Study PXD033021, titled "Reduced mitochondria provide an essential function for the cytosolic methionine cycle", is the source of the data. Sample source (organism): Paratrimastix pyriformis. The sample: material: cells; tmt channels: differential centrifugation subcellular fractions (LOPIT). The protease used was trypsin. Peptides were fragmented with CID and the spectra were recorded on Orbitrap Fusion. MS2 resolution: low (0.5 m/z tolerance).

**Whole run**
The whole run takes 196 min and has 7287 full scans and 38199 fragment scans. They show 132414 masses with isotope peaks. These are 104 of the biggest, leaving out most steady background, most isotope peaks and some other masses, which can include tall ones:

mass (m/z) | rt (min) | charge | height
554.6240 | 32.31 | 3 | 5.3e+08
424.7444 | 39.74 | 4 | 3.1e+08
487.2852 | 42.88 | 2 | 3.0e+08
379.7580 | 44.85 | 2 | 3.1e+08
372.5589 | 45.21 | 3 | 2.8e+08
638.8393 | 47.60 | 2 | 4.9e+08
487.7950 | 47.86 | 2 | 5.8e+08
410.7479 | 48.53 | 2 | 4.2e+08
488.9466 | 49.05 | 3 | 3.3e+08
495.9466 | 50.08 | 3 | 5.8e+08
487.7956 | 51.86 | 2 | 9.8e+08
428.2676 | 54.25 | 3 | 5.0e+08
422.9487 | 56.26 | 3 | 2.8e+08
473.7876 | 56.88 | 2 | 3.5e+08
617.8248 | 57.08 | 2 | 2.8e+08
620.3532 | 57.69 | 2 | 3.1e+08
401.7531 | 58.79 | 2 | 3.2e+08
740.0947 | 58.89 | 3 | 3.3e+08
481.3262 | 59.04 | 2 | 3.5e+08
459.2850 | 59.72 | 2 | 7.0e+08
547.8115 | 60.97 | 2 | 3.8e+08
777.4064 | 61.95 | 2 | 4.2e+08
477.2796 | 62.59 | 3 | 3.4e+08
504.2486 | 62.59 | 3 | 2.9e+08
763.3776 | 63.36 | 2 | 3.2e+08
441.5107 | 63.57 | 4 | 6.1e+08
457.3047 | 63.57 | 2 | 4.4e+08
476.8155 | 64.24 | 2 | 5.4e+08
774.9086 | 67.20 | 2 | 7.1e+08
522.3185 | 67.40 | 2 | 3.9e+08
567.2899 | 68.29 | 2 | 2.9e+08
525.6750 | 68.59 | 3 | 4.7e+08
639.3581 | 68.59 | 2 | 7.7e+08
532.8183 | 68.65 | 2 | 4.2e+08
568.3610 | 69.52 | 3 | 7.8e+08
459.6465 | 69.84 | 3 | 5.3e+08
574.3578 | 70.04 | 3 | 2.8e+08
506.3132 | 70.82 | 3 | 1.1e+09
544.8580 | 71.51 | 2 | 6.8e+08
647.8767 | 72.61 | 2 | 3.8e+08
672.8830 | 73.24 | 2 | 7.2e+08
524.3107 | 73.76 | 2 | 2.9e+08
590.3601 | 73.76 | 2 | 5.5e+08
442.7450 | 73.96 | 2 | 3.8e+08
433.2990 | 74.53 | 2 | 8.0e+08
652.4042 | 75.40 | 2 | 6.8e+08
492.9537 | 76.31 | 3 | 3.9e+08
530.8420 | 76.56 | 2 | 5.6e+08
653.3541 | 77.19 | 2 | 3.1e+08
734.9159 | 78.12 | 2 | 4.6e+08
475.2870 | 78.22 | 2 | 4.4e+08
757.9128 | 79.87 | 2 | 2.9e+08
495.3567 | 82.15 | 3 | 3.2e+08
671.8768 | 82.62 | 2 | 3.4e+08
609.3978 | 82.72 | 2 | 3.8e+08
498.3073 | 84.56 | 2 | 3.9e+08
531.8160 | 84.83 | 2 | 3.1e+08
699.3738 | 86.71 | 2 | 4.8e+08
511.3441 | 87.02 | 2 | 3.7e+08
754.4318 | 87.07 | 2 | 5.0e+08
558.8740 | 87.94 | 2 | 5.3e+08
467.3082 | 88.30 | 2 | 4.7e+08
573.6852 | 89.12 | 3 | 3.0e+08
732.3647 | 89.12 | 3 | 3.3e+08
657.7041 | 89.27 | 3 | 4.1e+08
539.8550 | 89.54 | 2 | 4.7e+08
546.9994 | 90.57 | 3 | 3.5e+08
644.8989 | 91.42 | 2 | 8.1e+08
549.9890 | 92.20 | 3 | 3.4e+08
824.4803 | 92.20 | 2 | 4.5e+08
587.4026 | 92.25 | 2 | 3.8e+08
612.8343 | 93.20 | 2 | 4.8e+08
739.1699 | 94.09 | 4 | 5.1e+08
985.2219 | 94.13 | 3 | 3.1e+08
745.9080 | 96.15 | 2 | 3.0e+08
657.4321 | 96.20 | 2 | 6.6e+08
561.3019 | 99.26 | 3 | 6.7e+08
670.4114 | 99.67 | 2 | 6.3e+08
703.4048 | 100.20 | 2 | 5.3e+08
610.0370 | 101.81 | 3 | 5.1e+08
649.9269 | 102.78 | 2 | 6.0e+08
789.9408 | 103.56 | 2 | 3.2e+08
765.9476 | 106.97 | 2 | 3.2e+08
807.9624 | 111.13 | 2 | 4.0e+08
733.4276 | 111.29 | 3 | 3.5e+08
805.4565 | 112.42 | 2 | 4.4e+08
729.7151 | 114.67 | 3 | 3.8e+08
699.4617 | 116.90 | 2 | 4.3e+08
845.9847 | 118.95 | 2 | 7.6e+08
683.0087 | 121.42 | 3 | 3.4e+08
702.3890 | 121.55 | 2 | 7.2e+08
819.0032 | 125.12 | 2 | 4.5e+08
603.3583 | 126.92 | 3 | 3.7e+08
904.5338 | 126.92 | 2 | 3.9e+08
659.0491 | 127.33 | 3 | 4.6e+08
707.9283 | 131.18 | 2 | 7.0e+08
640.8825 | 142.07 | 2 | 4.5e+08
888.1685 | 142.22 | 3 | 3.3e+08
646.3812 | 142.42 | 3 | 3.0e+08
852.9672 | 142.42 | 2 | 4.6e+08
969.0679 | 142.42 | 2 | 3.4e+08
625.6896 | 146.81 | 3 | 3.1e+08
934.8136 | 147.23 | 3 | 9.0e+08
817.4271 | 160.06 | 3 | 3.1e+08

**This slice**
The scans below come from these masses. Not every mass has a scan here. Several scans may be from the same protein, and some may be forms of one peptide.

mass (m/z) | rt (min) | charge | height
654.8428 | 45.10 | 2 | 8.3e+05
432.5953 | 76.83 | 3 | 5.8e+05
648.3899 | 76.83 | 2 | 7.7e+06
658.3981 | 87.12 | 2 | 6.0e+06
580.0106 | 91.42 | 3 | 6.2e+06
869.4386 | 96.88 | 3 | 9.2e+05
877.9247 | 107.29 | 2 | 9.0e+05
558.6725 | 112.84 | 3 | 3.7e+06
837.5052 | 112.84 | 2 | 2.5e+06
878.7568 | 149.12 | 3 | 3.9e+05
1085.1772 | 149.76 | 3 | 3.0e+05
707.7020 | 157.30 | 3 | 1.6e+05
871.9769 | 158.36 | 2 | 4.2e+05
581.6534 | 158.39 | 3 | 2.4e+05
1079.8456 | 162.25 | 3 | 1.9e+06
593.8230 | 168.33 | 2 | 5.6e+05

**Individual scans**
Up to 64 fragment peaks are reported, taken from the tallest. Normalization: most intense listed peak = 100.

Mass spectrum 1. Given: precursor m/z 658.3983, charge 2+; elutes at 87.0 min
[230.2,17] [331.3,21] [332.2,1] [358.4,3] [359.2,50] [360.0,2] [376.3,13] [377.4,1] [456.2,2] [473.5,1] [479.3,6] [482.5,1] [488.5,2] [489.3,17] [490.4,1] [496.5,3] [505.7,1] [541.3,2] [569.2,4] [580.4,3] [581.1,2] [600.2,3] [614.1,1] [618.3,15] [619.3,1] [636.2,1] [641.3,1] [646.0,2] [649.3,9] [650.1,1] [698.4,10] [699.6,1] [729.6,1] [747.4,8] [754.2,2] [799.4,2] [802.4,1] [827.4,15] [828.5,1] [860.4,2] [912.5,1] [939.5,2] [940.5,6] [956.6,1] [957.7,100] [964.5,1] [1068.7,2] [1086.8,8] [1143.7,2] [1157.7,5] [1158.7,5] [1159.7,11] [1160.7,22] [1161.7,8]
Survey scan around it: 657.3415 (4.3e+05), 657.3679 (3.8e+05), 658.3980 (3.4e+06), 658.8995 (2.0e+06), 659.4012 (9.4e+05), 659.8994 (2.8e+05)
ID: (tmt)-EPLEELK(tmt), firm
Annotation:
376.3,y1 +K(tmt)
489.3,y2 +L
618.3,y3 +E
747.4,y4 +E
860.4,y5 +L
957.7,y6 +P
479.3,y6^2
359.2,b1 +(tmt)-E
569.2,b3 +PL
698.4,b4 +E
827.4,b5 +E
600.2,y3-H2O
939.5,y6-H2O
331.3,a1
649.3,parent-H2O^2
360.0,b1 13C
377.4,y1 13C
490.4,y2 13C
619.3,y3 13C
699.6,b4 13C
828.5,b5 13C

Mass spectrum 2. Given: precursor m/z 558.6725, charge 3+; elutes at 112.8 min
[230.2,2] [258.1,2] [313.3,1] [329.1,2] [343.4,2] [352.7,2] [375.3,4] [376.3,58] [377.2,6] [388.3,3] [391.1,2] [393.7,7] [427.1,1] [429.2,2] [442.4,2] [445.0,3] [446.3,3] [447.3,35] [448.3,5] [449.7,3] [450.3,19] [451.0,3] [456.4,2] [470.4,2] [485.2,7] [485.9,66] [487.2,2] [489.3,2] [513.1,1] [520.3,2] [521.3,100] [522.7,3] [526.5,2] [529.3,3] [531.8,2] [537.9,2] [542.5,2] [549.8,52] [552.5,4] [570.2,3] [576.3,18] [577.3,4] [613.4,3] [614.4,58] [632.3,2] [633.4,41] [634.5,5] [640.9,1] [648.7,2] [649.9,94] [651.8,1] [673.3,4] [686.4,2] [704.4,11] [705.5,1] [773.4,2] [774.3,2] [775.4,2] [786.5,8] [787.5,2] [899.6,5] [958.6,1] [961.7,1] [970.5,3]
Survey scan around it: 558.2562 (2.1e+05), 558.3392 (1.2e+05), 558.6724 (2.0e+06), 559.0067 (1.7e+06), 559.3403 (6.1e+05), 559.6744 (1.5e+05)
ID: (tmt)-C(cam)VAIIIAAGEAK(tmt), firm
Annotation:
376.3,y1 +K(tmt)
447.3,y2 +A
576.3,y3 +E
633.4,y4 +G
704.4,y5 +A
352.7,y5^2
775.4,y6 +A
388.3,y6^2
673.3,b4
786.5,b5 +I
899.6,b6 +I
450.3,b6^2
970.5,b7 +A
485.9,b7^2
521.3,b8^2 +A
549.8,b9^2 +G
614.4,b10^2 +E
649.9,b11^2 +A
377.2,y1 13C
448.3,y2 13C
577.3,y3 13C
634.5,y4 13C
705.5,y5 13C
787.5,b5 13C

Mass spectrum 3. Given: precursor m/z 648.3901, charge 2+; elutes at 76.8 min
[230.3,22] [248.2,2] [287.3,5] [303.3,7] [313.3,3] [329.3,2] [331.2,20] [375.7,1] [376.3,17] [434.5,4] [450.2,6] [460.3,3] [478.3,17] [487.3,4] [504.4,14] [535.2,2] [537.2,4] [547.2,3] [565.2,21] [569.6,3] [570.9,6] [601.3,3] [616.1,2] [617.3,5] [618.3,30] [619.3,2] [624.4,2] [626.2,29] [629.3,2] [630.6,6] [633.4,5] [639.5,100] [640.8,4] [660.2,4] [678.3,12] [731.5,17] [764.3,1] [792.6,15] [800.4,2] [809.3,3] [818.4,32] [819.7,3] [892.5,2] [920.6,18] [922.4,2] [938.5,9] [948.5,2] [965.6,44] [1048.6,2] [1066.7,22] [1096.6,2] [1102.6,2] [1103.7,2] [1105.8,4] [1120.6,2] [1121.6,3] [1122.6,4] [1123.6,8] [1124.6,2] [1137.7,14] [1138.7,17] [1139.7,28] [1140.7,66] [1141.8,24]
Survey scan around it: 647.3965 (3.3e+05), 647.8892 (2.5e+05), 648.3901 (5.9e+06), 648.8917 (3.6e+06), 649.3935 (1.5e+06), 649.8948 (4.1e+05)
ID: (tmt)-TFSLNQK(tmt), firm
Annotation:
376.3,y1 +K(tmt)
504.4,y2 +Q
618.3,y3 +N
731.5,y4 +L
818.4,y5 +S
965.6,y6 +F
331.2,b1 +(tmt)-T
478.3,b2 +F
565.2,b3 +S
678.3,b4 +L
792.6,b5 +N
920.6,b6 +Q
487.3,y2-NH3
601.3,y3-NH3
460.3,b2-H2O
547.2,b3-H2O
303.3,a1
450.2,a2
537.2,a3
892.5,a6
639.5,parent-H2O^2
619.3,y3 13C

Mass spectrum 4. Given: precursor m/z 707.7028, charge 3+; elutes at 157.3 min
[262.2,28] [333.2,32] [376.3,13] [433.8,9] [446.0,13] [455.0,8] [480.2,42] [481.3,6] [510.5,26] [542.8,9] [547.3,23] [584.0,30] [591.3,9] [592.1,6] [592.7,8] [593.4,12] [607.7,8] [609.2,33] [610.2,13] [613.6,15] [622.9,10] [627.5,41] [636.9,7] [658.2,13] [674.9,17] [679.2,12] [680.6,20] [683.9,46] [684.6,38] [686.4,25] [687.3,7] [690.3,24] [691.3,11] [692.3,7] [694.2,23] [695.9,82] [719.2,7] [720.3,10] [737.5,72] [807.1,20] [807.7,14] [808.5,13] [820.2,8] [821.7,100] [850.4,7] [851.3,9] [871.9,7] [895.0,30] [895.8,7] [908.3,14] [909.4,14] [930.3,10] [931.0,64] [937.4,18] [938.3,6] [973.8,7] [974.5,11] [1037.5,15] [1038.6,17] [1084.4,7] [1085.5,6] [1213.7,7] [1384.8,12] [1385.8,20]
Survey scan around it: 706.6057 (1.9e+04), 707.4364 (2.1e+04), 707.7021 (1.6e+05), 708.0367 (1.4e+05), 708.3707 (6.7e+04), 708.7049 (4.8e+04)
ID: (tmt)-GFIFLTEM(ox)SIQEFASR, firm
Annotation:
262.2,y2 +SR
333.2,y3 +A
480.2,y4 +F
609.2,y5 +E
737.5,y6 +Q
850.4,y7 +I
937.4,y8 +S
1084.4,y9 +M(ox)
542.8,y9^2
1213.7,y10 +E
607.7,y10^2
658.2,y11^2 +T
547.3,b3 +(tmt)-GFI
694.2,b4 +F
908.3,b6 +LT
1037.5,b7 +E
592.7,b8^2 +M(ox)
1384.8,b10 +SI
821.7,b12^2 +QE
895.0,b13^2 +F
931.0,b14^2 +A
974.5,b15^2 +S
591.3,y5-H2O
719.2,y6-H2O
720.3,y6-NH3
584.0,b8-H2O^2
627.5,b9-H2O^2
683.9,b10-H2O^2
481.3,y4 13C
610.2,y5 13C
938.3,y8 13C

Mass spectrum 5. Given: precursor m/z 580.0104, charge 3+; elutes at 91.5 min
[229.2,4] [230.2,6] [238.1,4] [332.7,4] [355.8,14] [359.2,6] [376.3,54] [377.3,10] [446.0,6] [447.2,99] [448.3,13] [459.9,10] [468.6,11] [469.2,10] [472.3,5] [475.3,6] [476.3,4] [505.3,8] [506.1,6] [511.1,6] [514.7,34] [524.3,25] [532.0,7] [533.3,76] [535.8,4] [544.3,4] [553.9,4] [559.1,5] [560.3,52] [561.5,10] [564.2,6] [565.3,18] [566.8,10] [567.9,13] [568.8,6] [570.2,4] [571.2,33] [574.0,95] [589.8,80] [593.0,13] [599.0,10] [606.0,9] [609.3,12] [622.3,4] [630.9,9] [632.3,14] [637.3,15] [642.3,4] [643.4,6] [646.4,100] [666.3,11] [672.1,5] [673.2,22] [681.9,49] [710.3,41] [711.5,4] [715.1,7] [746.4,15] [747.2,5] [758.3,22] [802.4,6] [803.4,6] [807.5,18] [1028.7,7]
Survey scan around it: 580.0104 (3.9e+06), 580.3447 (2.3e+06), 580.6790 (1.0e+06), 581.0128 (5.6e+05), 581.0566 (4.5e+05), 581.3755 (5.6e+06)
ID: (tmt)-ELHTPEELLAK(tmt), firm
Annotation:
376.3,y1 +K(tmt)
447.2,y2 +A
560.3,y3 +L
802.4,y5 +EL
1028.7,y7 +PE
514.7,y7^2
565.3,y8^2 +T
472.3,b2 +(tmt)-EL
609.3,b3 +H
710.3,b4 +T
355.8,b4^2
807.5,b5 +P
468.6,b6^2 +E
533.3,b7^2 +E
589.8,b8^2 +L
646.4,b9^2 +L
681.9,b10^2 +A
459.9,b6-H2O^2
524.3,b7-H2O^2
637.3,b9-H2O^2
574.0,parent-H2O^3
377.3,y1 13C
448.3,y2 13C
561.5,y3 13C
711.5,b4 13C

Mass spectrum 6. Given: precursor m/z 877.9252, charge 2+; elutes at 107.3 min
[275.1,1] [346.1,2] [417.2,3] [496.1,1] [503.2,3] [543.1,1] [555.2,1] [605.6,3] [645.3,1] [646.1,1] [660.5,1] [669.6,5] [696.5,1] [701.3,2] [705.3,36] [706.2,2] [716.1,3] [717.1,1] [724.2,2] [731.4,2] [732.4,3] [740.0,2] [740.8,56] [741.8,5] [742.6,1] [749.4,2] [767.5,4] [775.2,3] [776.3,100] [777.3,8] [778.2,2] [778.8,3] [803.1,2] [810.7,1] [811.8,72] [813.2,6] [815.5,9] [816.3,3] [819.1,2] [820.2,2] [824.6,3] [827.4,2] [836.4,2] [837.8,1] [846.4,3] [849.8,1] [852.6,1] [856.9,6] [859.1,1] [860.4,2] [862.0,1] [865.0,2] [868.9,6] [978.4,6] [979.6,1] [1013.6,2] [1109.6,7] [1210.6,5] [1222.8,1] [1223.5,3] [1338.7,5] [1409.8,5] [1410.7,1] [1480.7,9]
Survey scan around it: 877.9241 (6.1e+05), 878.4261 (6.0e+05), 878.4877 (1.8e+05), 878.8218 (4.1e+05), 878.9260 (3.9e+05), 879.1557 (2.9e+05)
ID: (tmt)-LC(cam)PTNYMTQAAAAN, good
Annotation:
417.2,y5
815.5,b5
978.4,b6 +Y
1109.6,b7 +M
1210.6,b8 +T
1338.7,b9 +Q
1409.8,b10 +A
1480.7,b11 +A
868.9,parent-H2O^2
979.6,b6 13C
1410.7,b10 13C

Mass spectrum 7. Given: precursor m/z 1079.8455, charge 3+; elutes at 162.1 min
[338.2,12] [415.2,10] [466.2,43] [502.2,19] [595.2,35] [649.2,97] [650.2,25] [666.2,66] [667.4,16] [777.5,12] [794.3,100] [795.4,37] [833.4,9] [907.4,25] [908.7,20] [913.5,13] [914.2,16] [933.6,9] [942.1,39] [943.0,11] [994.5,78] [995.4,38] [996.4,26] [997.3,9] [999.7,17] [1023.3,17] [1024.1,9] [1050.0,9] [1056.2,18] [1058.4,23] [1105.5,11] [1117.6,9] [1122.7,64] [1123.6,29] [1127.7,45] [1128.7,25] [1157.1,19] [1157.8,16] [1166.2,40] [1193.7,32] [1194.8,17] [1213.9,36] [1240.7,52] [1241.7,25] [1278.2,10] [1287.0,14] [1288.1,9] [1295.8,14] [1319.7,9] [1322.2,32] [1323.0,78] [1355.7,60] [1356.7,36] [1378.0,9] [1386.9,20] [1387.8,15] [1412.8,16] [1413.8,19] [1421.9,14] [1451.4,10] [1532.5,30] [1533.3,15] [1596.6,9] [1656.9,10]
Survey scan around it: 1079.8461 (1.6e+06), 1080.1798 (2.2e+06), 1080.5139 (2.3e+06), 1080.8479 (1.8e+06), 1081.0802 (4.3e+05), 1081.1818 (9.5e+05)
ID: (tmt)-NASFPSYMLDGPFC(cam)DLAQSIQAEQYR, firm
Annotation:
338.2,y2 +YR
466.2,y3 +Q
595.2,y4 +E
666.2,y5 +A
794.3,y6 +Q
907.4,y7 +I
994.5,y8 +S
1193.7,y10 +AQ
1421.9,y12 +DL
913.5,y15^2 +PFC(cam)
942.1,y16^2 +G
999.7,y17^2 +D
1056.2,y18^2 +L
415.2,b2 +(tmt)-NA
502.2,b3 +S
649.2,b4 +F
833.4,b6 +PS
1127.7,b8 +YM
1240.7,b9 +L
1355.7,b10 +D
1656.9,b13 +GPF
908.7,b14^2 +C(cam)
1023.3,b16^2 +DL
1058.4,b17^2 +A
1166.2,b19^2 +QS
1322.2,b22^2 +IQA
1386.9,b23^2 +E
1532.5,b25^2 +QY
1105.5,y9-NH3
1157.1,b19-H2O^2
1213.9,b20-H2O^2
1122.7,y9 or b18^2
650.2,b4 13C
667.4,y5 13C
795.4,y6 13C
995.4,y8 13C
1128.7,b8 13C
1194.8,y10 13C
1241.7,b9 13C
1356.7,b10 13C

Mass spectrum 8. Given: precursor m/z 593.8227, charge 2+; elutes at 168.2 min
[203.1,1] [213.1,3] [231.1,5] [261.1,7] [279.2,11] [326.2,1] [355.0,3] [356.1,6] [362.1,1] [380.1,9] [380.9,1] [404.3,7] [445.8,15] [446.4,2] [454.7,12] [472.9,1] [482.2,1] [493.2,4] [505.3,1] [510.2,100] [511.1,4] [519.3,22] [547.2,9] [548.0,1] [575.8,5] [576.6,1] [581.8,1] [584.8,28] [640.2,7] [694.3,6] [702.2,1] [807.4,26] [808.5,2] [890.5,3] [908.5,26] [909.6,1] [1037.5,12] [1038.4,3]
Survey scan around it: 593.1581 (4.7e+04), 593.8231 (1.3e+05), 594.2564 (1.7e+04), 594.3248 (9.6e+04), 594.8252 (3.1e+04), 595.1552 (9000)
Compared with scan 4, this peptide measures about 934.46 Da lighter. Shared peaks include that scan's b3, b4, b6 and b7. Moved by the same mass: scan 4's y10 to 279.2 (y2 here).
ID: (tmt)-GFIFLTEM, firm
Annotation:
279.2,y2 +EM
380.1,y3 +T
493.2,y4 +L
640.2,y5 +F
547.2,b3 +(tmt)-GFI
694.3,b4 +F
807.4,b5 +L
908.5,b6 +T
1037.5,b7 +E
261.1,y2-H2O
890.5,b6-H2O
519.3,a3
584.8,parent-H2O^2
548.0,b3 13C
808.5,b5 13C
909.6,b6 13C
1038.4,b7 13C

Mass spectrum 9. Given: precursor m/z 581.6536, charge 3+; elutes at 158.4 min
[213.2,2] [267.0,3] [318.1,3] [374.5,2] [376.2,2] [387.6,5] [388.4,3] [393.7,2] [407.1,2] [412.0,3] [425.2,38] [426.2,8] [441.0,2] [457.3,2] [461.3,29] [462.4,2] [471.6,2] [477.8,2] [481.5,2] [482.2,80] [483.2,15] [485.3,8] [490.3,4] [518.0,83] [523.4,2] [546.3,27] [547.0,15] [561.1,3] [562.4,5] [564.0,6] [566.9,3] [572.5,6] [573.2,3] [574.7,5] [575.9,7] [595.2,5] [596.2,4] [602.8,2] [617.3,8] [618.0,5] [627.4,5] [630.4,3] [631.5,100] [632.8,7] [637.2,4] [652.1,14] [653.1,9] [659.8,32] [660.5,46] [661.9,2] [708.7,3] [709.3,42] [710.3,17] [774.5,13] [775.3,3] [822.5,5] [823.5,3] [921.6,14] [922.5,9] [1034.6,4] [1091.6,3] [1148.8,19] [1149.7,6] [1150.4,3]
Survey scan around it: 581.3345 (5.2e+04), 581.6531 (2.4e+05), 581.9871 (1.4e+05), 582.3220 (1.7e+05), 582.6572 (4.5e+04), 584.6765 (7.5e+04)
ID: (tmt)-LGGIGFFLGGIGPDGH, firm
Annotation:
425.2,y4
482.2,y5 +G
595.2,y6 +I
652.1,y7 +G
709.3,y8 +G
822.5,y9 +L
485.3,y10^2 +F
457.3,b3 +(tmt)-LGG
627.4,b5 +IG
774.5,b6 +F
921.6,b7 +F
461.3,b7^2
1034.6,b8 +L
518.0,b8^2
1091.6,b9 +G
546.3,b9^2
1148.8,b10 +G
631.5,b11^2 +I
659.8,b12^2 +G
407.1,y4-H2O
426.2,y4 13C
483.2,y5 13C
710.3,y8 13C
775.3,b6 13C
823.5,y9 13C
922.5,b7 13C
1149.7,b10 13C

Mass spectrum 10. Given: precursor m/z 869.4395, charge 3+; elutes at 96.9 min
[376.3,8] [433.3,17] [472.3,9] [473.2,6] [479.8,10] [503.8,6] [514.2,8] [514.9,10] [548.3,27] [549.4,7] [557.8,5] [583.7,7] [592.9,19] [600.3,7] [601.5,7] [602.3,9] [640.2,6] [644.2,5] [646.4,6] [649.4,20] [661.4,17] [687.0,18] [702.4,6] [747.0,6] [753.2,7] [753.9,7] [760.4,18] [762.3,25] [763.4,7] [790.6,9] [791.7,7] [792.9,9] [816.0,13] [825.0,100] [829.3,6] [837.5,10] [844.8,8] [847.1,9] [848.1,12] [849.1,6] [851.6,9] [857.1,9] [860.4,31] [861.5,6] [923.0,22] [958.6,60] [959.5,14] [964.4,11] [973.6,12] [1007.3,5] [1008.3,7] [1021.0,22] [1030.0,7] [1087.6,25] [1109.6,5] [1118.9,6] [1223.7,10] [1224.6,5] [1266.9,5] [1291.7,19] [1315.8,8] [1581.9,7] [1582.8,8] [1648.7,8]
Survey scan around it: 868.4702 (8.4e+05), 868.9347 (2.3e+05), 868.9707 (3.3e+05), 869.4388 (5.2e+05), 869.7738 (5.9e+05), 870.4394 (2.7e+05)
ID: (tmt)-C(cam)HLIDC(cam)SSIGM(ox)EPVTIDGK(tmt), firm
Annotation:
376.3,y1 +K(tmt)
433.3,y2 +G
548.3,y3 +D
661.4,y4 +I
762.3,y5 +T
958.6,y7 +PV
479.8,y7^2
1087.6,y8 +E
1291.7,y10 +GM(ox)
646.4,y10^2
640.2,b3 +(tmt)-C(cam)HL
514.9,b6^2 +IDC(cam)
687.0,b10^2
760.4,b11^2 +M(ox)
1648.7,b12 +E
825.0,b12^2
923.0,b14^2 +PV
973.6,b15^2 +T
1030.0,b16^2 +I
649.4,b9-H2O^2
816.0,b12-H2O^2
964.4,b15-H2O^2
1021.0,b16-H2O^2
549.4,y3 13C
763.4,y5 13C
959.5,y7 13C

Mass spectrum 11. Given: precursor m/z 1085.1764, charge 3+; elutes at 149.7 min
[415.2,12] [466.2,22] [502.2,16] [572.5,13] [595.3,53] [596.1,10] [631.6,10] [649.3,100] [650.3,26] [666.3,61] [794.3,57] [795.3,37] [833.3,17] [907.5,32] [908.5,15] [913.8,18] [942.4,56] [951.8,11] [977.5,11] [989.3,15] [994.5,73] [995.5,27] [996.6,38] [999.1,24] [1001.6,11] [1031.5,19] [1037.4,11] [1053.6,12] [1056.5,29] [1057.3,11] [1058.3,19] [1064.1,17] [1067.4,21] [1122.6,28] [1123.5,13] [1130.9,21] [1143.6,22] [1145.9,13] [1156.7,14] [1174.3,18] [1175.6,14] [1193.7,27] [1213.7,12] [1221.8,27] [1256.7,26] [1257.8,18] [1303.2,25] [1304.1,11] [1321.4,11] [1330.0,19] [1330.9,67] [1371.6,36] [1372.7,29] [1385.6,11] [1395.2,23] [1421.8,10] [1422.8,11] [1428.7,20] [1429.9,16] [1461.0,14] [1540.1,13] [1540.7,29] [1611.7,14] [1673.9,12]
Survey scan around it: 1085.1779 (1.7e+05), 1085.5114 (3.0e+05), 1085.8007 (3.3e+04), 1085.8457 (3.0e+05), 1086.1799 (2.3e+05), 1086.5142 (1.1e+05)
Compared with scan 7, this peptide measures about 15.99 Da heavier. Recurring here: that scan's y6, y7, y8, y10, y12, y15^2, y16^2 and y18^2. Moved by the same mass, divided by the ion's charge: that scan's b8 to 1143.6, b9 to 1256.7, b10 to 1371.6, b19^2 to 1174.3, b22^2 to 1330.0.
ID: (tmt)-NASFPSYM(ox)LDGPFC(cam)DLAQSIQAEQYR, firm
Annotation:
466.2,y3 +QYR
595.3,y4 +E
666.3,y5 +A
794.3,y6 +Q
907.5,y7 +I
994.5,y8 +S
1122.6,y9 +Q
1193.7,y10 +A
1421.8,y12 +DL
913.8,y15^2 +PFC(cam)
942.4,y16^2 +G
1056.5,y18^2 +LD
1303.2,y22^2
415.2,b2 +(tmt)-NA
502.2,b3 +S
833.3,b6 +FPS
996.6,b7 +Y
1143.6,b8 +M(ox)
572.5,b8^2
1256.7,b9 +L
1371.6,b10 +D
1428.7,b11 +G
1174.3,b19^2
1330.0,b22^2 +IQA
1540.1,b25^2 +EQY
977.5,y8-NH3
1175.6,y10-H2O
1221.8,b20-H2O^2
1385.6,b23-H2O^2
649.3,b4 or y5-NH3
596.1,y4 13C
795.3,y6 13C
908.5,y7 13C
995.5,y8 13C
1123.5,y9 13C
1257.8,b9 13C
1372.7,b10 13C
1422.8,y12 13C
1429.9,b11 13C

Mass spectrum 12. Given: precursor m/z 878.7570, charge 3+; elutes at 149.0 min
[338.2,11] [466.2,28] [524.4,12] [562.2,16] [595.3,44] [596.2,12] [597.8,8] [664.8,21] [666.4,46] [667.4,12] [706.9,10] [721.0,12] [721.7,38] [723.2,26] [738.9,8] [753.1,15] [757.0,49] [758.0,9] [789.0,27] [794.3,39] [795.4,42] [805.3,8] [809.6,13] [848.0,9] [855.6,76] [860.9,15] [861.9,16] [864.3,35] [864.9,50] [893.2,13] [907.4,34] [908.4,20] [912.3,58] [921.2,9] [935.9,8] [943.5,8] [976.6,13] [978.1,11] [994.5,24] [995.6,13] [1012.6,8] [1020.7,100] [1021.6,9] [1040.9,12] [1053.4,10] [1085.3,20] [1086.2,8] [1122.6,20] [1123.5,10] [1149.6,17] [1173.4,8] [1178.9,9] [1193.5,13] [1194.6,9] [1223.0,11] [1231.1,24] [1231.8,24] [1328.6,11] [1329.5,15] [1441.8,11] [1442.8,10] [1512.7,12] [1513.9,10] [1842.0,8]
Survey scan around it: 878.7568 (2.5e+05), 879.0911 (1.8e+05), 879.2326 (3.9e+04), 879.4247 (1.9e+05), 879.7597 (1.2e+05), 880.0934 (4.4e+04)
Against scan 7, this peptide measures about 603.27 Da lighter. The peaks in common include that scan's y2, y3, y4, y5, y6, y7, y8 and y10. Shifted by that mass, divided by the ion's charge: that scan's b13 to 1053.4 (b7 here), b16^2 to 721.7 (b10^2 here), b17^2 to 757.0 (b11^2 here), b19^2 to 864.3 (b13^2 here), b22^2 to 1020.7 (b16^2 here).
ID: (tmt)-YMLDGPFC(cam)DLAQSIQAEQYR, firm
Annotation:
338.2,y2 +YR
466.2,y3 +Q
595.3,y4 +E
666.4,y5 +A
794.3,y6 +Q
907.4,y7 +I
994.5,y8 +S
1122.6,y9 +Q
1193.5,y10 +A
597.8,y10^2
1053.4,b7
1328.6,b9 +C(cam)D
664.8,b9^2
721.7,b10^2 +L
1512.7,b11 +A
757.0,b11^2
864.3,b13^2 +QS
921.2,b14^2 +I
1020.7,b16^2 +QA
1085.3,b17^2 +E
1231.1,b19^2 +QY
855.6,b13-H2O^2
596.2,y4 13C
667.4,y5 13C
908.4,y7 13C
995.6,y8 13C
1123.5,y9 13C
1194.6,y10 13C
1513.9,b11 13C

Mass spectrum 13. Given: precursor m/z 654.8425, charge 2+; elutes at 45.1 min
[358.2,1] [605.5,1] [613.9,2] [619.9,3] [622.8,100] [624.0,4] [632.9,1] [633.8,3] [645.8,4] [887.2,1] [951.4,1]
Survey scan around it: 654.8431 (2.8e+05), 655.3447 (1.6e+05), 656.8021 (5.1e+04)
ID: (tmt)-QGAASM(ox)LTER, tentative
Annotation:
358.2,b1 +(tmt)-Q
645.8,parent-H2O^2

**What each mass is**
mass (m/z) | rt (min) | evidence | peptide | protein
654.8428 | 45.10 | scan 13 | (tmt)-QGAASM(ox)LTER (uncertain) | Glucosamine-6-phosphate deaminase (A0ABQ8UHG3), if the peptide is right
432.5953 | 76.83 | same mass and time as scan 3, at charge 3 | (tmt)-TFSLNQK(tmt) | Glucosamine-6-phosphate deaminase (A0ABQ8UHG3)
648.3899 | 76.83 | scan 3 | (tmt)-TFSLNQK(tmt) | Glucosamine-6-phosphate deaminase (A0ABQ8UHG3)
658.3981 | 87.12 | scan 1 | (tmt)-EPLEELK(tmt) | Glucosamine-6-phosphate deaminase (A0ABQ8UHG3)
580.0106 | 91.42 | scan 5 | (tmt)-ELHTPEELLAK(tmt) | Glucosamine-6-phosphate deaminase (A0ABQ8UHG3)
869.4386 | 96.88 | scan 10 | (tmt)-C(cam)HLIDC(cam)SSIGM(ox)EPVTIDGK(tmt) | Glucosamine-6-phosphate deaminase (A0ABQ8UHG3)
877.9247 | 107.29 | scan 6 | (tmt)-LC(cam)PTNYMTQAAAAN | Glucosamine-6-phosphate deaminase (A0ABQ8UHG3)
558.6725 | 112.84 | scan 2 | (tmt)-C(cam)VAIIIAAGEAK(tmt) | Glucosamine-6-phosphate deaminase (A0ABQ8UHG3)
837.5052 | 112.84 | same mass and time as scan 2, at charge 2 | (tmt)-C(cam)VAIIIAAGEAK(tmt) | Glucosamine-6-phosphate deaminase (A0ABQ8UHG3)
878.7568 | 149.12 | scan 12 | (tmt)-YMLDGPFC(cam)DLAQSIQAEQYR | Glucosamine-6-phosphate deaminase (A0ABQ8UHG3)
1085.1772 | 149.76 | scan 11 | (tmt)-NASFPSYM(ox)LDGPFC(cam)DLAQSIQAEQYR | Glucosamine-6-phosphate deaminase (A0ABQ8UHG3)
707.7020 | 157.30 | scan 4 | (tmt)-GFIFLTEM(ox)SIQEFASR | Glucosamine-6-phosphate deaminase (A0ABQ8UHG3)
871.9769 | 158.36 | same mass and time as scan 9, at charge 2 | (tmt)-LGGIGFFLGGIGPDGH | Glucosamine-6-phosphate deaminase (A0ABQ8UHG3)
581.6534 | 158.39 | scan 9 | (tmt)-LGGIGFFLGGIGPDGH | Glucosamine-6-phosphate deaminase (A0ABQ8UHG3)
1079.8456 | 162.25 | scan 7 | (tmt)-NASFPSYMLDGPFC(cam)DLAQSIQAEQYR | Glucosamine-6-phosphate deaminase (A0ABQ8UHG3)
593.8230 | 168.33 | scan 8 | (tmt)-GFIFLTEM | Glucosamine-6-phosphate deaminase (A0ABQ8UHG3)

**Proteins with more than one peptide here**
- Scans 1, 2, 3, 4, 5, 6, 7, 8, 9, 10, 11 and 12: 11 peptides of Glucosamine-6-phosphate deaminase (PAPYR_5649, A0ABQ8UHG3). These scans cover residues 141-166, 212-227, 243-256, 283-294, 391-397, 569-579, 747-772 and 796-811 of its 822 residues. Scan 13 may belong here too.